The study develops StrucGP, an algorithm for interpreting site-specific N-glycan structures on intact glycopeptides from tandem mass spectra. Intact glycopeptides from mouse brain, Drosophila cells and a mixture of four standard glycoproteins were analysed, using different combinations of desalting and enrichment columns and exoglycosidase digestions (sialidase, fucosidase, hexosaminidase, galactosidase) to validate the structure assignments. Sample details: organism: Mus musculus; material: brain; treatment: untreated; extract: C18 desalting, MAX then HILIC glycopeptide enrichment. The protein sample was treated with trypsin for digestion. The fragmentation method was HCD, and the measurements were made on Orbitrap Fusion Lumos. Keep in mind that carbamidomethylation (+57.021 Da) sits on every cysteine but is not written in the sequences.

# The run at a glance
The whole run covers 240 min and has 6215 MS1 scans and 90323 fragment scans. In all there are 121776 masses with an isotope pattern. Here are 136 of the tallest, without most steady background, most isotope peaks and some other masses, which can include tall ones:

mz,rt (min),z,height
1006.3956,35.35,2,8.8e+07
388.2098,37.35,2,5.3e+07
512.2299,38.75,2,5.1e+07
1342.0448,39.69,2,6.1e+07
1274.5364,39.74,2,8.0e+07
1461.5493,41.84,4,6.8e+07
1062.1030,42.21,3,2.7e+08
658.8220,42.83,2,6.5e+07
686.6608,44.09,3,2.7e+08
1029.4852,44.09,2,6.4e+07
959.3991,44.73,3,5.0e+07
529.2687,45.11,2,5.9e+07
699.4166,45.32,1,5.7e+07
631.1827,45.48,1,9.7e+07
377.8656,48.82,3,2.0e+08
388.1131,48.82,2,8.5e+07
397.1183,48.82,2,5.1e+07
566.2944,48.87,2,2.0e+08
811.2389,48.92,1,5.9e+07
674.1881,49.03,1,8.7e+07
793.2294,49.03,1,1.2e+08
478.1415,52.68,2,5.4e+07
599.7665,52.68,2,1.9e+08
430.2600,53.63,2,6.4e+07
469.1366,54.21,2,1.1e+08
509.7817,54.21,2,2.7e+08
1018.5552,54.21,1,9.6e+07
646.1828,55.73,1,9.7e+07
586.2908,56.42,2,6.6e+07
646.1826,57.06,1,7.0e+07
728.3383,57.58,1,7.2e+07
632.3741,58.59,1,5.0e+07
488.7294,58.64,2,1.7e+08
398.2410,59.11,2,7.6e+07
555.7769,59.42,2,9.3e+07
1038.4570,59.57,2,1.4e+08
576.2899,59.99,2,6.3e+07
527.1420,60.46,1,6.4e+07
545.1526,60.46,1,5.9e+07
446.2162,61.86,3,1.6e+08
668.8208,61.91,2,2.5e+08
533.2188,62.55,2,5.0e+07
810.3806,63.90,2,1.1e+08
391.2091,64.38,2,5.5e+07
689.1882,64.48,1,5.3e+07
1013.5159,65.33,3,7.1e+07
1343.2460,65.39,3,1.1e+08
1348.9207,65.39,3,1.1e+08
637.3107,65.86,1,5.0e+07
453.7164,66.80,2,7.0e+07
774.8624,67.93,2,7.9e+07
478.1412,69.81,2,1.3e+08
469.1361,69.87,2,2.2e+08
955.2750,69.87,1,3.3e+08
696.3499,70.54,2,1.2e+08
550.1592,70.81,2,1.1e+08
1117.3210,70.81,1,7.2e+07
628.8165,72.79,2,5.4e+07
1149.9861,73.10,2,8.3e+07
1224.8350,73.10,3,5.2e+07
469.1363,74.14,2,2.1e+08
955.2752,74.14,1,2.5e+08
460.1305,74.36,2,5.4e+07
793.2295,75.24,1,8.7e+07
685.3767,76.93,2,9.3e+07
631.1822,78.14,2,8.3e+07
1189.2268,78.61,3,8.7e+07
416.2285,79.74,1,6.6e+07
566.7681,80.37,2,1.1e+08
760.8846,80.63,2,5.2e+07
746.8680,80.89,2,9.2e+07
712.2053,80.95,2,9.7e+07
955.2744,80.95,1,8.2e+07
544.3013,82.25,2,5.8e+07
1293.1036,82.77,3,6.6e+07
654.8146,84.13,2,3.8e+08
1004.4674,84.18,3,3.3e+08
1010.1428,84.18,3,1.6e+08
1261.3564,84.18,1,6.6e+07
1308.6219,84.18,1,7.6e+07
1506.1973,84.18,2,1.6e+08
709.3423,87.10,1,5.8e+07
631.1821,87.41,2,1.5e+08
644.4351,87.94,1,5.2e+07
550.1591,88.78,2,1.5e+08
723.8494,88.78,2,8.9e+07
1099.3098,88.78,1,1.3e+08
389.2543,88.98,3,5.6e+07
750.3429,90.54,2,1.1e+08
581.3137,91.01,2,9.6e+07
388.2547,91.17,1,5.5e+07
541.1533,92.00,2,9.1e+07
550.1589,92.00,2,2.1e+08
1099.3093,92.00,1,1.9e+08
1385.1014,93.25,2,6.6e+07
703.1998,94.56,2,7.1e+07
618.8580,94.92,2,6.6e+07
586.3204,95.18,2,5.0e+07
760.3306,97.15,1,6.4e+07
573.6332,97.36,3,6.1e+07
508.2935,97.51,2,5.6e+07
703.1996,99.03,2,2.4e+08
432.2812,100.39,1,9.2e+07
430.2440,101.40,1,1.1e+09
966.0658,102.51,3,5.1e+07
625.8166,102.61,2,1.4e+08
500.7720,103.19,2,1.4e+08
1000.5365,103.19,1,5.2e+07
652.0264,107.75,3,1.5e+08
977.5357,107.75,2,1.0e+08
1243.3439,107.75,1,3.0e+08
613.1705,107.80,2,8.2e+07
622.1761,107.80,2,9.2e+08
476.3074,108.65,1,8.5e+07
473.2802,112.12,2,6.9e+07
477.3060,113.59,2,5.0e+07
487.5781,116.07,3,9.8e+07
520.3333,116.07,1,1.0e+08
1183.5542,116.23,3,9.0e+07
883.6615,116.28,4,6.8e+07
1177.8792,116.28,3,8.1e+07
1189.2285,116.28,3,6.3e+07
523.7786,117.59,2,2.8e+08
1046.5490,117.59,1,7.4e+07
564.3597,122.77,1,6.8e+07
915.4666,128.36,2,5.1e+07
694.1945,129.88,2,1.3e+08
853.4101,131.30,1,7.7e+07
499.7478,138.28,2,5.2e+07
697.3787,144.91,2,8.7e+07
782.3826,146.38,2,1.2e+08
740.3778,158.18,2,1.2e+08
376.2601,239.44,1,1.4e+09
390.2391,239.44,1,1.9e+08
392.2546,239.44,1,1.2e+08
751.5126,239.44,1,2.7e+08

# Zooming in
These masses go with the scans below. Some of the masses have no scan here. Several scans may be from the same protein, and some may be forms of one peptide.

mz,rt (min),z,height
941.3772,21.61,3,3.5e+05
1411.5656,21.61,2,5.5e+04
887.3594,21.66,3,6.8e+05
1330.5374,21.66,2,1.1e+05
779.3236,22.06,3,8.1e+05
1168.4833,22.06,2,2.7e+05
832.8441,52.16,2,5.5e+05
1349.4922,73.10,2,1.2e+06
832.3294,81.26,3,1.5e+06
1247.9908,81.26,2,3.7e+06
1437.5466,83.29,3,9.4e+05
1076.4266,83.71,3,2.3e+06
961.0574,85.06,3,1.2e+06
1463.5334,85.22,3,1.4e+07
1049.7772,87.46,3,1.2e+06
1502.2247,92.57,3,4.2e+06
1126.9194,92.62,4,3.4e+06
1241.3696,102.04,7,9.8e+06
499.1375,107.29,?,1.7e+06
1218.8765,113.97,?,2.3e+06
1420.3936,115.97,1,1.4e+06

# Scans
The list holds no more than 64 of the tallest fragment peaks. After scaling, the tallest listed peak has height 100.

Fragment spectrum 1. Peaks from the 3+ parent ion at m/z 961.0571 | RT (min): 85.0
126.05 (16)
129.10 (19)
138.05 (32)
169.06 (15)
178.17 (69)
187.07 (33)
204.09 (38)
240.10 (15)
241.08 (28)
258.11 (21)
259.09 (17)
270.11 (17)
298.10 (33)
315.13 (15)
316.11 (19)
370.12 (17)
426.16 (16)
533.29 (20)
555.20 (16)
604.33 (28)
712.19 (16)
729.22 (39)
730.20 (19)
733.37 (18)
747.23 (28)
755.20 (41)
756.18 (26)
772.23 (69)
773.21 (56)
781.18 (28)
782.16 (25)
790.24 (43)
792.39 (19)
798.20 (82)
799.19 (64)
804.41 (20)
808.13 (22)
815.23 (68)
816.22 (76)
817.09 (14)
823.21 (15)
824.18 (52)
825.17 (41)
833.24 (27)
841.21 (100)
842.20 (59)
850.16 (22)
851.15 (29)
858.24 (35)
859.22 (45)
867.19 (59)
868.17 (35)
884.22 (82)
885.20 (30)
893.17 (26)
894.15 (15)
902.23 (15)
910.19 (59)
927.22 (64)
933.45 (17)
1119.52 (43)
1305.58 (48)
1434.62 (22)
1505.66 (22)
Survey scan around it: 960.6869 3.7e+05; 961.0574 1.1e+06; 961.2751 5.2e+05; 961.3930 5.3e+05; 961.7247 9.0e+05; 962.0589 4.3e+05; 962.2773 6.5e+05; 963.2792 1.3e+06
Matched peaks: 129.10 = y1-H2O; 169.06 = b2-H2O; 187.07 = b2; 298.10 = b3-H2O; 316.11 = b3; 426.16 = b4-H2O; 533.29 = y4; 555.20 = b5-H2O; 604.33 = y5; 733.37 = y6; 804.41 = y7; 933.45 = y8; 1119.52 = y10; 1305.58 = y12; 1434.62 = y13; 1505.66 = y14
Sequence: EGEQEEEEGETEAEGEGEEAEAKEEK (0.90)

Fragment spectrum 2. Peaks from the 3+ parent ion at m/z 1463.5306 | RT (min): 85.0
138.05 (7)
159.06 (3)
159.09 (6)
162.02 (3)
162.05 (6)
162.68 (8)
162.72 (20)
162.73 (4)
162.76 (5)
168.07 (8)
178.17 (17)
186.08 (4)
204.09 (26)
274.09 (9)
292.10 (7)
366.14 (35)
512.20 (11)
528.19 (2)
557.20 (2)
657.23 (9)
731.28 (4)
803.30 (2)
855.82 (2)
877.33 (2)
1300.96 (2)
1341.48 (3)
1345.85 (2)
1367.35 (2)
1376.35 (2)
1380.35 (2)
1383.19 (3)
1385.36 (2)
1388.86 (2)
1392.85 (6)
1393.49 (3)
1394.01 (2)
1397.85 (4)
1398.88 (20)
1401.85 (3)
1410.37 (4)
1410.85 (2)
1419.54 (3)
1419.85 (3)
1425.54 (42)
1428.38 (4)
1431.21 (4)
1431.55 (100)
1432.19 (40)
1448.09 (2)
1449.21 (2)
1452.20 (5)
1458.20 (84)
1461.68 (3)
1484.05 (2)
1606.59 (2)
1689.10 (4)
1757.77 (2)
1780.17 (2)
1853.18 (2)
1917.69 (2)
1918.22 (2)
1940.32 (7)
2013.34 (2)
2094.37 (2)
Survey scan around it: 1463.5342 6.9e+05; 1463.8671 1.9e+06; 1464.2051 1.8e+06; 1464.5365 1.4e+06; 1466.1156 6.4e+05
Matched peaks: 557.20 = y5; 803.30 = b13²⁺
Sequence: EEEEEGEKEEEEEGQEEEEEEDEGVKS(ph)DQAEEGGS(ph)EK (0.35)

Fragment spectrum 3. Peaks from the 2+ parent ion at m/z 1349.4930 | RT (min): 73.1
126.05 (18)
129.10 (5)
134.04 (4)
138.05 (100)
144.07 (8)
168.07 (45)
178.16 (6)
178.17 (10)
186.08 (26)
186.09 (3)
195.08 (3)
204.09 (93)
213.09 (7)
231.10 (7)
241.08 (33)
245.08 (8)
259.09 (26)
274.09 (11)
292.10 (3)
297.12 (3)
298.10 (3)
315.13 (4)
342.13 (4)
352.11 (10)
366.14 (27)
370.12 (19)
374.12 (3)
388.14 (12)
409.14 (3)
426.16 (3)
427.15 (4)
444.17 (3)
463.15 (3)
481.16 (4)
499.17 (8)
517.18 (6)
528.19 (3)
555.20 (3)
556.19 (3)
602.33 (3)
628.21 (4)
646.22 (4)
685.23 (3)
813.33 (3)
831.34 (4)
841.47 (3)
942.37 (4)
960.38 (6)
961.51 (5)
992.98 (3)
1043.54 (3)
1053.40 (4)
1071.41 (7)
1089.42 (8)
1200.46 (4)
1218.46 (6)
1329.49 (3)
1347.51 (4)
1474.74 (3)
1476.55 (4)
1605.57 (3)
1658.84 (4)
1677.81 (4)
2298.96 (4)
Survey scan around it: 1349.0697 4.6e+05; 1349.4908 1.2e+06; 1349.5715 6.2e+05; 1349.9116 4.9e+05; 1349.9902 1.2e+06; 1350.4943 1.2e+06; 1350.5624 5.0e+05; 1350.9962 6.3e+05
Matched peaks: 134.04 = y1; 231.10 = a2; 241.08 = b2-H2O; 245.08 = y2-H2O; 259.09 = b2; 297.12 = internal EGQ-H2O; 315.13 = internal EGQ; 370.12 = b3-H2O; 374.12 = y3-H2O; 388.14 = b3; 444.17 = internal EEGQ; 499.17 = b4-H2O; 517.18 = b4; 628.21 = b5-H2O; 646.22 = b5; 685.23 = b6-H2O; 942.37 = b8-H2O; 960.38 = b8; 1071.41 = b9-H2O; 1089.42 = b9; 1200.46 = b10-H2O; 1218.46 = b10; 1329.49 = b11-H2O; 1347.51 = b11; 1476.55 = b12
Sequence: EEEEEGEKEEEEEGQEEEEEED (0.90) / EEEEEGKEEEEEEGQEEEEEED (0.10)

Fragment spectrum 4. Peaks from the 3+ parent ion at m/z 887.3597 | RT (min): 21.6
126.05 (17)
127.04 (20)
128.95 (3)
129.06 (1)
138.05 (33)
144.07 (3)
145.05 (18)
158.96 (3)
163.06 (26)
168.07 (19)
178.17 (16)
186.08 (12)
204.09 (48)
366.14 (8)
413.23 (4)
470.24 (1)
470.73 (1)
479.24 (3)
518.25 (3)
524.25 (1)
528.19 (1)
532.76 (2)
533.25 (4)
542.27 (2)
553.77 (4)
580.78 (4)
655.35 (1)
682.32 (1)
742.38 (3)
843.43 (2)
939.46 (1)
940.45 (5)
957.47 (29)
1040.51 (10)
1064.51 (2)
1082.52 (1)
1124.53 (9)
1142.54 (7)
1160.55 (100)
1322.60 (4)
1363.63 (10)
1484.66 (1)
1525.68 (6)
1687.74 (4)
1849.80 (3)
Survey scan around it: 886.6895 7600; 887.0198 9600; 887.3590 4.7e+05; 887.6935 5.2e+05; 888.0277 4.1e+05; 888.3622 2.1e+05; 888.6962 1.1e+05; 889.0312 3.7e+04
Matched peaks: 138.05 = ox HexNAc fragment; 144.07 = ox HexNAc fragment; 168.07 = ox HexNAc-2H2O; 186.08 = ox HexNAc-H2O; 204.09 = ox HexNAc; 366.14 = ox HexHexNAc; 413.23 = y3; 479.24 = Y0²⁺; 528.19 = ox Hex2HexNAc; 542.27 = y4; 580.78 = Y1²⁺; 655.35 = y5; 682.32 = b6; 742.38 = y6; 843.43 = y7; 957.47 = Y0; 1160.55 = Y1; 1363.63 = Y2; 1525.68 = Y3; 1687.74 = Y4; 1849.80 = Y5
Sequence: N(HexNAc2Hex8)TSLEHTR (0.90)

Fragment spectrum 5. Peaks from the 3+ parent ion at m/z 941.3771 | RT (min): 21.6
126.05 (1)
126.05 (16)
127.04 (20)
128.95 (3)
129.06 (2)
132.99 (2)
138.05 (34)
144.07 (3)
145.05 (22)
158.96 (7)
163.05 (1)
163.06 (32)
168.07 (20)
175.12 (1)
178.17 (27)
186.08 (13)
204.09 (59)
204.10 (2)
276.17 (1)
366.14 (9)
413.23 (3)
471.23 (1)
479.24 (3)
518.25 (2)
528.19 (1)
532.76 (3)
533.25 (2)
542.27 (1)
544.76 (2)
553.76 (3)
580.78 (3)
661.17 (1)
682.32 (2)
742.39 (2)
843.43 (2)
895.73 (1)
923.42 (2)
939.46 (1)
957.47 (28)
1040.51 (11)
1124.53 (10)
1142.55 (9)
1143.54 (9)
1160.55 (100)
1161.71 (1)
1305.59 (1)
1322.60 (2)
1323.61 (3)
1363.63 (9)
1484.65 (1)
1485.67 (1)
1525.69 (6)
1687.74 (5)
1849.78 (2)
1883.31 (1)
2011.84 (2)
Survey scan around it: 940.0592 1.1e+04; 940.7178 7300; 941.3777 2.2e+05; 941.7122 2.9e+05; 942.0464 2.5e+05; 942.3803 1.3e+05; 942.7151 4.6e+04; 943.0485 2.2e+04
Matched peaks: 138.05 = ox HexNAc fragment; 144.07 = ox HexNAc fragment; 168.07 = ox HexNAc-2H2O; 175.12 = y1; 186.08 = ox HexNAc-H2O; 204.09 = ox HexNAc; 276.17 = y2; 366.14 = ox HexHexNAc; 413.23 = y3; 479.24 = Y0²⁺; 528.19 = ox Hex2HexNAc; 542.27 = y4; 580.78 = Y1²⁺; 682.32 = b6; 742.39 = y6; 843.43 = y7; 957.47 = Y0; 1160.55 = Y1; 1363.63 = Y2; 1525.69 = Y3; 1687.74 = Y4; 1849.78 = Y5
Sequence: N(HexNAc2Hex9)TSLEHTR (0.90)

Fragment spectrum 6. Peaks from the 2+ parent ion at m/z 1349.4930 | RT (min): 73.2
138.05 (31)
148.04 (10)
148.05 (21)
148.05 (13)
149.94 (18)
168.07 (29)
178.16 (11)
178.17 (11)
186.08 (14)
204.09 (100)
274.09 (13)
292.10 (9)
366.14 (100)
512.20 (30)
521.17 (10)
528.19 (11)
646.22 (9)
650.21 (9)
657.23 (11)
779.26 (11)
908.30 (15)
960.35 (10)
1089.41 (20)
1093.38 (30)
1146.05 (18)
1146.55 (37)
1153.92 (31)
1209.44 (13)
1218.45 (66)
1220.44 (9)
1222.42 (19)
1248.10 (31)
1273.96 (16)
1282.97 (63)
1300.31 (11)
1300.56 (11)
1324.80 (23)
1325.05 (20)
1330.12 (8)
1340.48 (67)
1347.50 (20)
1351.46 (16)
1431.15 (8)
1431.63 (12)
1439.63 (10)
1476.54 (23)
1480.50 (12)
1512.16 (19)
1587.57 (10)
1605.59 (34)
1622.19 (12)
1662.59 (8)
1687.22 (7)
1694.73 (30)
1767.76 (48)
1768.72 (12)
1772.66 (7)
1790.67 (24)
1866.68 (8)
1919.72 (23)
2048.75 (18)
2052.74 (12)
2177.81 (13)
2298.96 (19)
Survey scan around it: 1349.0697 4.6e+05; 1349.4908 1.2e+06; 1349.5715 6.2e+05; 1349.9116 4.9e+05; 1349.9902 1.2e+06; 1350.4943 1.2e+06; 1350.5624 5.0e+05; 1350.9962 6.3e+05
The same precursor as scan 3 and at about the same time. The peaks in common include that scan's b5, b11 and b12.
Matched peaks: 521.17 = y4; 646.22 = b5; 650.21 = y5; 779.26 = y6; 908.30 = y7; 960.35 = b16²⁺; 1093.38 = y9; 1153.92 = b19²⁺; 1209.44 = b20-H2O²⁺; 1220.44 = y20²⁺; 1222.42 = y10; 1273.96 = b21-H2O²⁺; 1282.97 = b21²⁺; 1340.48 = p-H2O²⁺; 1347.50 = b11; 1351.46 = y11; 1476.54 = b12; 1480.50 = y12; 1587.57 = b13-H2O; 1605.59 = b13; 1772.66 = b15-H2O; 1790.67 = b15; 1866.68 = y15; 1919.72 = b16; 2048.75 = b17; 2052.74 = y17; 2177.81 = b18
Sequence: EEEEEGEKEEEEEGQEEEEEED (0.99)

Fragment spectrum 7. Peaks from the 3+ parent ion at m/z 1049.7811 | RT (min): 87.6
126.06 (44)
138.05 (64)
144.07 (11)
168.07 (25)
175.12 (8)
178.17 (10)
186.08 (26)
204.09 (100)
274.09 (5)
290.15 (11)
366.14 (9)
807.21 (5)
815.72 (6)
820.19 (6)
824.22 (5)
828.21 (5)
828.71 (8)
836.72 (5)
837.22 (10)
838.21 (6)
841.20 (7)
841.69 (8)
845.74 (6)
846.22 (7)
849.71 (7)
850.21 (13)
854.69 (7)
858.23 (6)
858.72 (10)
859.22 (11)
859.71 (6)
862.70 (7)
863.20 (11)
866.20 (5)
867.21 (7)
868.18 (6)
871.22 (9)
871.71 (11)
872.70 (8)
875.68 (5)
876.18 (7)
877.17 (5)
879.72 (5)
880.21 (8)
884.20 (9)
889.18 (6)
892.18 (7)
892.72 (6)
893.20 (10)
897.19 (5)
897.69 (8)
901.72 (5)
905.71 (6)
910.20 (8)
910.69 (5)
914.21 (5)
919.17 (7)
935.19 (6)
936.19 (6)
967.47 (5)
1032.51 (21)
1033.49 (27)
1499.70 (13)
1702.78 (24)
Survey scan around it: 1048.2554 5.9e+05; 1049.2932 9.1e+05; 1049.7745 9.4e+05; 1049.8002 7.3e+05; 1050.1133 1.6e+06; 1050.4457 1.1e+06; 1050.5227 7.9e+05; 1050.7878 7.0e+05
Matched peaks: none made
Sequence: unassigned

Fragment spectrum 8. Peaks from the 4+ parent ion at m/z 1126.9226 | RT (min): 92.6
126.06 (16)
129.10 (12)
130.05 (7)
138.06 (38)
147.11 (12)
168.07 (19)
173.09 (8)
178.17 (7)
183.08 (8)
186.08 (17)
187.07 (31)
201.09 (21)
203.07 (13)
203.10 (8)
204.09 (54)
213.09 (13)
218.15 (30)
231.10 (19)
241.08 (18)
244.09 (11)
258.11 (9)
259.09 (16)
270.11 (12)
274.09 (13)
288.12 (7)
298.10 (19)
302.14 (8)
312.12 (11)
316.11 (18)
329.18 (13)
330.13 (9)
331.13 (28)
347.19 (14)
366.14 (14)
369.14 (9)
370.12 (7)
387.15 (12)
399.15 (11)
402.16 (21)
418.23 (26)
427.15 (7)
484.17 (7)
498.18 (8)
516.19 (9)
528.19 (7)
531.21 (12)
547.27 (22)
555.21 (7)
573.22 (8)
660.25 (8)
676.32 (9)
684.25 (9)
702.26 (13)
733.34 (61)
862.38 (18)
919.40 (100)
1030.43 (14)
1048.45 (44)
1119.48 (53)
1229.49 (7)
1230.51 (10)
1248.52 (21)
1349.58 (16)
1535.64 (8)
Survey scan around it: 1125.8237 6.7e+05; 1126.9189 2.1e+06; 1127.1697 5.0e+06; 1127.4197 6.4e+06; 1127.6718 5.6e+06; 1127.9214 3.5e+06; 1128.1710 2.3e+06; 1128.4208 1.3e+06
Matched peaks: none made
Sequence: none found

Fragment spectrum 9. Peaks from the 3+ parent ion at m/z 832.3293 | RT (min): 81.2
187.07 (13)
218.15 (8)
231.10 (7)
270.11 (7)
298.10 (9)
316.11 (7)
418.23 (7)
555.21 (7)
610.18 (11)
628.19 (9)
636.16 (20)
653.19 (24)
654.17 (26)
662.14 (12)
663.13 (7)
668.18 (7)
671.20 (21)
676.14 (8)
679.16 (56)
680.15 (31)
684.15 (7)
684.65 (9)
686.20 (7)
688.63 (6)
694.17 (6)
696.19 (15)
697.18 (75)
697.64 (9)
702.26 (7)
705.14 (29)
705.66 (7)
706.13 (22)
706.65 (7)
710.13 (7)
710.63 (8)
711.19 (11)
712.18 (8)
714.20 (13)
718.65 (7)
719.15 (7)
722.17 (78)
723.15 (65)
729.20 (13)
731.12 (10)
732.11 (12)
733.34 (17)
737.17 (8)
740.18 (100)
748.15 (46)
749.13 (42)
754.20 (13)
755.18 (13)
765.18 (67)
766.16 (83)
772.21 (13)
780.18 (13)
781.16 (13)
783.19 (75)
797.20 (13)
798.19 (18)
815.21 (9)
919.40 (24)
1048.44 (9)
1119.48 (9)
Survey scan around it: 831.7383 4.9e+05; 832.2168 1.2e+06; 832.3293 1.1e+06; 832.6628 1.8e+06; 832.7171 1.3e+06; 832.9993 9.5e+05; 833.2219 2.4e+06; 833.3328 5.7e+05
Against scan 1, this peptide measures about 386.18 Da lighter. Recurring here: scan 1's b2 and b3. Shifted by that mass: scan 1's y5 to 218.15 (y2 here), y7 to 418.23 (y4 here), y10 to 733.34 (y7 here), y12 to 919.40 (y9 here), y13 to 1048.44 (y10 here).
Matched peaks: 187.07 = b2; 218.15 = y2; 298.10 = b3-H2O; 316.11 = b3; 418.23 = y4; 555.21 = b5-H2O; 702.26 = b6; 733.34 = y7; 919.40 = y9; 1048.44 = y10; 1119.48 = y11
Sequence: EGEQEEEEGETEAEGEGEEAEAK (0.90)

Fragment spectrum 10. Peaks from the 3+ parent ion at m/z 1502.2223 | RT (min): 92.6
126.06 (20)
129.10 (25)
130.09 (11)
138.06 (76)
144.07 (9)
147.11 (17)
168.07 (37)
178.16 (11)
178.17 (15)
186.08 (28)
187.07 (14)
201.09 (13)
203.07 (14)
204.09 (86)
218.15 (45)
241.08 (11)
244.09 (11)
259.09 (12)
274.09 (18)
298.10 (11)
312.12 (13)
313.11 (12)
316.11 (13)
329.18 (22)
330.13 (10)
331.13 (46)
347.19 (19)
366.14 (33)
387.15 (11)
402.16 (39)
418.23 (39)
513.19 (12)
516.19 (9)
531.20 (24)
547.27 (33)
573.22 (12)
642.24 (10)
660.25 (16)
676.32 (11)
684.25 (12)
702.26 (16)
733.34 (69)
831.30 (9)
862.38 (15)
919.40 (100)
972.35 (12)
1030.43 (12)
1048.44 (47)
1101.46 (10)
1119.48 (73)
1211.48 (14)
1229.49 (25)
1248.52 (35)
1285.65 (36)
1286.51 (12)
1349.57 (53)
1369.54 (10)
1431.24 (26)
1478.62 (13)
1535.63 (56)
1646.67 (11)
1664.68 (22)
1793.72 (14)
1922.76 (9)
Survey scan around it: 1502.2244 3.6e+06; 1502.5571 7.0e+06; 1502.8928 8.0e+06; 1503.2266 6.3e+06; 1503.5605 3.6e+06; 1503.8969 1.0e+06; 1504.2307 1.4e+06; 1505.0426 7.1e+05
Matched peaks: none made
Sequence: none found

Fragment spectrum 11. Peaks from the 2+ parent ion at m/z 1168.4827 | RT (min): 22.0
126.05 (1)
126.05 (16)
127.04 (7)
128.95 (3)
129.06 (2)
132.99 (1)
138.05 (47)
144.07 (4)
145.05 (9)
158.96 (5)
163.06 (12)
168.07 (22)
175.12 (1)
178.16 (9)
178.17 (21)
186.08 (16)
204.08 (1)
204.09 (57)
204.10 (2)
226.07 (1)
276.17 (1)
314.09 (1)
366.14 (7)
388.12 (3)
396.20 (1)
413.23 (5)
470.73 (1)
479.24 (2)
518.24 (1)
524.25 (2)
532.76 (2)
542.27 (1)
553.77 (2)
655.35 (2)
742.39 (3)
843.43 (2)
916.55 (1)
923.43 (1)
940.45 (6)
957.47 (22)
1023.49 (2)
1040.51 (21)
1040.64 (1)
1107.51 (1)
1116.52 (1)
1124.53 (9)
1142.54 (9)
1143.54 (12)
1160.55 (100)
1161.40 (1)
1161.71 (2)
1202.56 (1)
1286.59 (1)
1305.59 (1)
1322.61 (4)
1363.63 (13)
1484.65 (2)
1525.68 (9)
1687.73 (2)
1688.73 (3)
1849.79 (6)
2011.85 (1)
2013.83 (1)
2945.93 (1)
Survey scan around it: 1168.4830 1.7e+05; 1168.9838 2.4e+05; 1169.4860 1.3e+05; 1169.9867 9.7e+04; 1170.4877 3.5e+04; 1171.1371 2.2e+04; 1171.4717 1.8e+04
Matched peaks: 138.05 = ox HexNAc fragment; 144.07 = ox HexNAc fragment; 168.07 = ox HexNAc-2H2O; 175.12 = y1; 186.08 = ox HexNAc-H2O; 204.09 = ox HexNAc; 276.17 = y2; 366.14 = ox HexHexNAc; 396.20 = y3-NH3; 413.23 = y3; 479.24 = Y0²⁺; 542.27 = y4; 655.35 = y5; 742.39 = y6; 843.43 = y7; 957.47 = Y0; 1160.55 = Y1; 1363.63 = Y2; 1525.68 = Y3; 1687.73 = Y4; 1688.73 = Y4 13C; 1849.79 = Y5
Sequence: N(HexNAc2Hex6)TSLEHTR (0.90)

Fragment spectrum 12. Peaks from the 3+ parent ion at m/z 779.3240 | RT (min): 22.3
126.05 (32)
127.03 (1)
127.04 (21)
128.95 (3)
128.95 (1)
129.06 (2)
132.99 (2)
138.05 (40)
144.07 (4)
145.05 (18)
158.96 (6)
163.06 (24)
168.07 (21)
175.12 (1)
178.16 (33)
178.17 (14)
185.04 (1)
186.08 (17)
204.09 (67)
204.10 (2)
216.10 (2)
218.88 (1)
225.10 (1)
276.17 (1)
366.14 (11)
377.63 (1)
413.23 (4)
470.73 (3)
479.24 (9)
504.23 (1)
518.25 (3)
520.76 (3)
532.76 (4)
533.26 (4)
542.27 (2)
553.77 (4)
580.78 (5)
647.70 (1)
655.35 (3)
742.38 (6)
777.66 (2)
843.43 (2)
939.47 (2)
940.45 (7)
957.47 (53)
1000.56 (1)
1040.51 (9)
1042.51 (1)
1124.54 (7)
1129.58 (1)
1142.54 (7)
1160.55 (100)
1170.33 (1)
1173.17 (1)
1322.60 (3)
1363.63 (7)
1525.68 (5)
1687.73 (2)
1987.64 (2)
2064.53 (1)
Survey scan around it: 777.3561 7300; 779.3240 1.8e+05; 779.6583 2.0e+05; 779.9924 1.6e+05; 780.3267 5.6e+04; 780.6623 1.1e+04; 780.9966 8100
Matched peaks: 138.05 = ox HexNAc fragment; 144.07 = ox HexNAc fragment; 168.07 = ox HexNAc-2H2O; 175.12 = y1; 186.08 = ox HexNAc-H2O; 204.09 = ox HexNAc; 216.10 = b2; 276.17 = y2; 366.14 = ox HexHexNAc; 413.23 = y3; 479.24 = Y0²⁺; 542.27 = y4; 580.78 = Y1²⁺; 655.35 = y5; 742.38 = y6; 843.43 = y7; 957.47 = Y0; 1160.55 = Y1; 1363.63 = Y2; 1525.68 = Y3; 1687.73 = Y4
Sequence: N(HexNAc2Hex6)TSLEHTR (0.90)

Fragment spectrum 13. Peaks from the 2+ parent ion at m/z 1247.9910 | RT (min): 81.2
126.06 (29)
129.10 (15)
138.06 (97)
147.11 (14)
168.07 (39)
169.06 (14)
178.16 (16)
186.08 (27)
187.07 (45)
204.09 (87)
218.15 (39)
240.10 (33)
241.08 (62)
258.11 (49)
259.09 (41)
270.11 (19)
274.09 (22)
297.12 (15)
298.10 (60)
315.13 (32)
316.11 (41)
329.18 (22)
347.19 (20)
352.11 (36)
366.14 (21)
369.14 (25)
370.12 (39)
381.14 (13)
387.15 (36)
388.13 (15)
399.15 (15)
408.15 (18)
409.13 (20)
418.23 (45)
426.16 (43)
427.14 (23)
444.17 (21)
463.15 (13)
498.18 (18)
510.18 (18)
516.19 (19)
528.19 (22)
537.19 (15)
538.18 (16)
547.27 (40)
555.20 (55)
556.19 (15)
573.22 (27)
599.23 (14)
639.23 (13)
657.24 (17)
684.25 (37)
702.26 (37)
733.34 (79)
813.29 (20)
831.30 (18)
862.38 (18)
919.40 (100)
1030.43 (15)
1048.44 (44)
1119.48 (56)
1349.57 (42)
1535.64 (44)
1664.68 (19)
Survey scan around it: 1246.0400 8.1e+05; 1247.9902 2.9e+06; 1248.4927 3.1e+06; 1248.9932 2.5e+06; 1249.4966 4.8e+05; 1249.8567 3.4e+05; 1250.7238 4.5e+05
Same neutral mass as scan 9, in a different charge state and at about the same time. Recurring here: scan 9's b3, b6, y2, y4, y7, y9, y10 and y11.
Matched peaks: 129.10 = y1-H2O; 147.11 = y1; 169.06 = b2-H2O; 187.07 = b2; 218.15 = y2; 240.10 = internal EQ-H2O; 241.08 = internal EE-H2O; 258.11 = internal EQ; 259.09 = internal EE; 297.12 = internal GEQ-H2O; 298.10 = b3-H2O; 315.13 = internal GEQ; 316.11 = b3; 329.18 = y3-H2O; 347.19 = y3; 369.14 = internal EQE-H2O; 370.12 = internal EEE-H2O; 387.15 = internal EQE; 388.13 = internal EEE; 418.23 = y4; 426.16 = b4-H2O; 427.14 = b4-NH3; 444.17 = b4; 516.19 = internal EQEE; 547.27 = y5; 555.20 = b5-H2O; 556.19 = b5-NH3; 573.22 = b5; 684.25 = b6-H2O; 702.26 = b6; 733.34 = y7; 813.29 = b7-H2O; 831.30 = b7; 862.38 = y8; 919.40 = y9; 1030.43 = y10-H2O; 1048.44 = y10; 1119.48 = y11; 1349.57 = y13; 1535.64 = y15; 1664.68 = y16
Sequence: EGEQEEEEGETEAEGEGEEAEAK (0.99)

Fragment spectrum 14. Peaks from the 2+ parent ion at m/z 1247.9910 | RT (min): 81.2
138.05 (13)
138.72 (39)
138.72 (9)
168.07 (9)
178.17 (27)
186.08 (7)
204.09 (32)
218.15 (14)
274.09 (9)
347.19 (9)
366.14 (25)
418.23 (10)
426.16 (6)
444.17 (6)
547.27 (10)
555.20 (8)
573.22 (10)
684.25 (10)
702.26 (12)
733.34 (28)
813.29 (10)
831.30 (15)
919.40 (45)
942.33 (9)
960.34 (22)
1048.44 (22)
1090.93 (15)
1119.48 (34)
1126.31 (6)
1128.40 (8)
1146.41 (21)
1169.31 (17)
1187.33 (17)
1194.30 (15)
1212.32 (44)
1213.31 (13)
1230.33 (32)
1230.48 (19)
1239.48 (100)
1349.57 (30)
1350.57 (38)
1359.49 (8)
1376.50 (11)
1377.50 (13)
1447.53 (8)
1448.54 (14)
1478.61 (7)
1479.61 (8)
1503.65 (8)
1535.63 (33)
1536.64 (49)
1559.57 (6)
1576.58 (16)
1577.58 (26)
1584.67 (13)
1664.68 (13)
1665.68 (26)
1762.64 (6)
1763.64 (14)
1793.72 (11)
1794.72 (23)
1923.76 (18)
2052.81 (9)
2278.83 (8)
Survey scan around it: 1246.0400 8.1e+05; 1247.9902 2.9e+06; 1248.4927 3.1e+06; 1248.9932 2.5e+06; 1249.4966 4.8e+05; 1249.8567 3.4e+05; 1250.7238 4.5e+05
Same precursor as scan 13 and at about the same time. Recurring here: scan 13's y5, y7, y9, y10, y11, y13, y15 and y16.
Matched peaks: 218.15 = y2; 347.19 = y3; 418.23 = y4; 426.16 = b4-H2O; 444.17 = b4; 547.27 = y5; 555.20 = b5-H2O; 573.22 = b5; 684.25 = b6-H2O; 702.26 = b6; 733.34 = y7; 813.29 = b7-H2O; 831.30 = b7; 919.40 = y9; 942.33 = b8-H2O; 960.34 = b8; 1048.44 = y10; 1119.48 = y11; 1128.40 = b10-H2O; 1146.41 = b10; 1239.48 = p-NH3²⁺; 1349.57 = y13; 1350.57 = y13 13C; 1376.50 = b12; 1377.50 = b12 13C; 1447.53 = b13; 1448.54 = b13 13C; 1478.61 = y14; 1479.61 = y14 13C; 1535.63 = y15; 1536.64 = y15 13C; 1576.58 = b14; 1577.58 = b14 13C; 1664.68 = y16; 1665.68 = y16 13C; 1762.64 = b16; 1793.72 = y17; 1794.72 = y17 13C
Sequence: EGEQEEEEGETEAEGEGEEAEAK (0.99)

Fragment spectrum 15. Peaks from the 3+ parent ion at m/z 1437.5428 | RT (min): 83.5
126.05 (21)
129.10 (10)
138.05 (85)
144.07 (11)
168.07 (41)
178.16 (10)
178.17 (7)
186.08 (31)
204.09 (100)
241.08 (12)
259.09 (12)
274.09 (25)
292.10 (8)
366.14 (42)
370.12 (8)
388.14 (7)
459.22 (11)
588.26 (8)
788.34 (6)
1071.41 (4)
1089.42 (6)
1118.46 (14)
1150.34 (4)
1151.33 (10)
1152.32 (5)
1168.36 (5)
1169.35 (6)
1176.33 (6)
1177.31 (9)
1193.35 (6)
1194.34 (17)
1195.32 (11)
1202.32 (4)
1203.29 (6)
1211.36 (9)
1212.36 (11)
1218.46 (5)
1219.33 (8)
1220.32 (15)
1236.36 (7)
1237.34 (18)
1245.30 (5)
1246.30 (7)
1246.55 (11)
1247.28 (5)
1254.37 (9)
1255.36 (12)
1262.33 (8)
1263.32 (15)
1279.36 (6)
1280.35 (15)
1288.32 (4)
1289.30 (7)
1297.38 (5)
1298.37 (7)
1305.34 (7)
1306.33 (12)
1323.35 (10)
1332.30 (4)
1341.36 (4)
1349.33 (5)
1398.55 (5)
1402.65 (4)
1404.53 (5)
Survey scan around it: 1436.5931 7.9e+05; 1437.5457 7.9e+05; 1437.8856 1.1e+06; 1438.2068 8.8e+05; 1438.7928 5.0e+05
Matched peaks: 129.10 = y1-H2O; 241.08 = b2-H2O; 259.09 = b2; 370.12 = b3-H2O; 388.14 = b3; 459.22 = y5-H3PO4; 588.26 = y6-H3PO4; 788.34 = y8-H3PO4; 1071.41 = b9-H2O; 1089.42 = b9; 1118.46 = y11-H3PO4; 1218.46 = b10; 1246.55 = y12-H3PO4; 1402.65 = y14-H3PO4
Sequence: EEEEEGEKEEEEEGQEEEEEEDEGVKSDQAEEGGS(ph)EK at M+2 (0.70) / EEEEEGEKEEEEEGQ(deam)EEEEEEDEGVKSDQAEEGGS(ph)EK at M+1 (0.20)

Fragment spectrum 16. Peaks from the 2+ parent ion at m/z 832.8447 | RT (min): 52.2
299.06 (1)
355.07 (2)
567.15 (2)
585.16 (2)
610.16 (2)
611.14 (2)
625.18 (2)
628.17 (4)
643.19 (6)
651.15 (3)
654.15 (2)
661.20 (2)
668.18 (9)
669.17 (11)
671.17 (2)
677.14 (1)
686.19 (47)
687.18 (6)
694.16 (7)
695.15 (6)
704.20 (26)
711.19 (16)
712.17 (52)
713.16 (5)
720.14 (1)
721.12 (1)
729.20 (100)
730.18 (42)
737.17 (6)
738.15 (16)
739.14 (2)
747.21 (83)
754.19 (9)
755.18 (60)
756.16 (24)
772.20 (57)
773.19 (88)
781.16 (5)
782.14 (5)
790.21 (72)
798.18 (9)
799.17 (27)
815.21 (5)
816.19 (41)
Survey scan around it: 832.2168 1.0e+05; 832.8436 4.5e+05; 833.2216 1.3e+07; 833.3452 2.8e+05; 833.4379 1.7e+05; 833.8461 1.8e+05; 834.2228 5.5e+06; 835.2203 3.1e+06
Matched peaks: none made
Sequence: EGETEAEGEGEEAEAK (0.45)

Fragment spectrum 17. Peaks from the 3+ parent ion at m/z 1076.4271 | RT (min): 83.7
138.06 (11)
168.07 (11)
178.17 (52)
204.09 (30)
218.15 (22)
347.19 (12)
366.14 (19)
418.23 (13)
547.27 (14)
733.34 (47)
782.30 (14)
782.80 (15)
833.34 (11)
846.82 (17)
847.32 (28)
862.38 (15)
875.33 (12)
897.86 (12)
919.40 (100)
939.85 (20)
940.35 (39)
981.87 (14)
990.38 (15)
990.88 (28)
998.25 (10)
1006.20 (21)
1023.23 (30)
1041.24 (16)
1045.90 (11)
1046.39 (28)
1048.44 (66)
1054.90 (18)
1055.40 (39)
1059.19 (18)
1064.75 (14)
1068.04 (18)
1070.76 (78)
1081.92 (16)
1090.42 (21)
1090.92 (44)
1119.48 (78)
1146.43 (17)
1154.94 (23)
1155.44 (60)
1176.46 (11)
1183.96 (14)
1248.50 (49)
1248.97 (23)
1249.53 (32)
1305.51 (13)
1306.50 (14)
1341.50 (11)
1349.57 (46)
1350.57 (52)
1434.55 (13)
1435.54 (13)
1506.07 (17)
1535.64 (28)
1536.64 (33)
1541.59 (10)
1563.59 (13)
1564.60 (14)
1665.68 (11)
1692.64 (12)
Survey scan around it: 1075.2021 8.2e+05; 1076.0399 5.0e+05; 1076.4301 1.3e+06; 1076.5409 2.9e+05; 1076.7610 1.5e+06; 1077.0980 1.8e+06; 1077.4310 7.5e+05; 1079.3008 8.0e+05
Relative to scan 13, this peptide measures about 732.29 Da heavier. Recurring here: that scan's y5, y7, y8, y9, y10, y11, y13 and y15. Shifted by that mass: that scan's b4 to 1176.46 (b11 here), b5 to 1305.51 (b12 here), b6 to 1434.55 (b13 here), b7 to 1563.59 (b14 here).
Matched peaks: 218.15 = y2; 347.19 = y3; 418.23 = y4; 547.27 = y5; 733.34 = y7; 782.30 = b14²⁺; 782.80 = b14²⁺ 13C; 846.82 = b15²⁺; 847.32 = b15²⁺ 13C; 862.38 = y8; 875.33 = b16²⁺; 919.40 = y9; 939.85 = b17²⁺; 940.35 = b17²⁺ 13C; 981.87 = b18-NH3²⁺; 990.38 = b18²⁺; 990.88 = b18²⁺ 13C; 1045.90 = b19-H2O²⁺; 1046.39 = b19-NH3²⁺; 1048.44 = y10; 1054.90 = b19²⁺; 1055.40 = b19²⁺ 13C; 1070.76 = p-NH3³⁺; 1090.42 = b20²⁺; 1090.92 = b20²⁺ 13C; 1119.48 = y11; 1146.43 = b21-NH3²⁺; 1154.94 = b21²⁺; 1155.44 = b21²⁺ 13C; 1176.46 = b11; 1305.51 = b12; 1306.50 = b12 13C; 1349.57 = y13; 1350.57 = y13 13C; 1434.55 = b13; 1435.54 = b13 13C; 1535.64 = y15; 1536.64 = y15 13C; 1563.59 = b14; 1564.60 = b14 13C; 1692.64 = b15
Sequence: EGSSEKDEGEQEEEEGETEAEGEGEEAEAK (0.99)

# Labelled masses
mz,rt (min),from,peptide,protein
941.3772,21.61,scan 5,N(HexNAc2Hex9)TSLEHTR,Tmx3
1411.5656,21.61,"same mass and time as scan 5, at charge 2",N(HexNAc2Hex9)TSLEHTR,Tmx3
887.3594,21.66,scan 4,N(HexNAc2Hex8)TSLEHTR,Tmx3
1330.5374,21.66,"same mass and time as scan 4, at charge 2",N(HexNAc2Hex8)TSLEHTR,Tmx3
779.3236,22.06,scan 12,N(HexNAc2Hex6)TSLEHTR,Tmx3
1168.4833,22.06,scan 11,N(HexNAc2Hex6)TSLEHTR,Tmx3
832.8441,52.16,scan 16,EGETEAEGEGEEAEAK (only a guess),"Nefm, if the peptide is right"
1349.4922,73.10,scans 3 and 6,EEEEEGEKEEEEEGQEEEEEED,Nefm
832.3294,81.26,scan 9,EGEQEEEEGETEAEGEGEEAEAK,Nefm
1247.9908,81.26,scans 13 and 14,EGEQEEEEGETEAEGEGEEAEAK,Nefm
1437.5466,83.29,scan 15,EEEEEGEKEEEEEGQEEEEEEDEGVKSDQAEEGGS(ph)EK at M+2 (uncertain),Nefm
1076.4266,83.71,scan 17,EGSSEKDEGEQEEEEGETEAEGEGEEAEAK,Nefm
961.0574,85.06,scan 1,EGEQEEEEGETEAEGEGEEAEAKEEK,Nefm
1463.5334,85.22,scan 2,EEEEEGEKEEEEEGQEEEEEEDEGVKS(ph)DQAEEGGS(ph)EK (only a guess),"Nefm, if the peptide is right"
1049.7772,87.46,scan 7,no label,-
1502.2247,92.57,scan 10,no label,-
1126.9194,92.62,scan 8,no label,-
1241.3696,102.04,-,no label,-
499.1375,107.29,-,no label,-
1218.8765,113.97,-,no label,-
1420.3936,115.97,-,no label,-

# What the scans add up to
- Scans 1, 3, 6, 9, 13, 14, 15 and 17: 5 peptides of Neurofilament medium polypeptide (Nefm, P08553). These scans cover residues 511-580 of its 848 residues. Scans 2 and 16 may belong here too.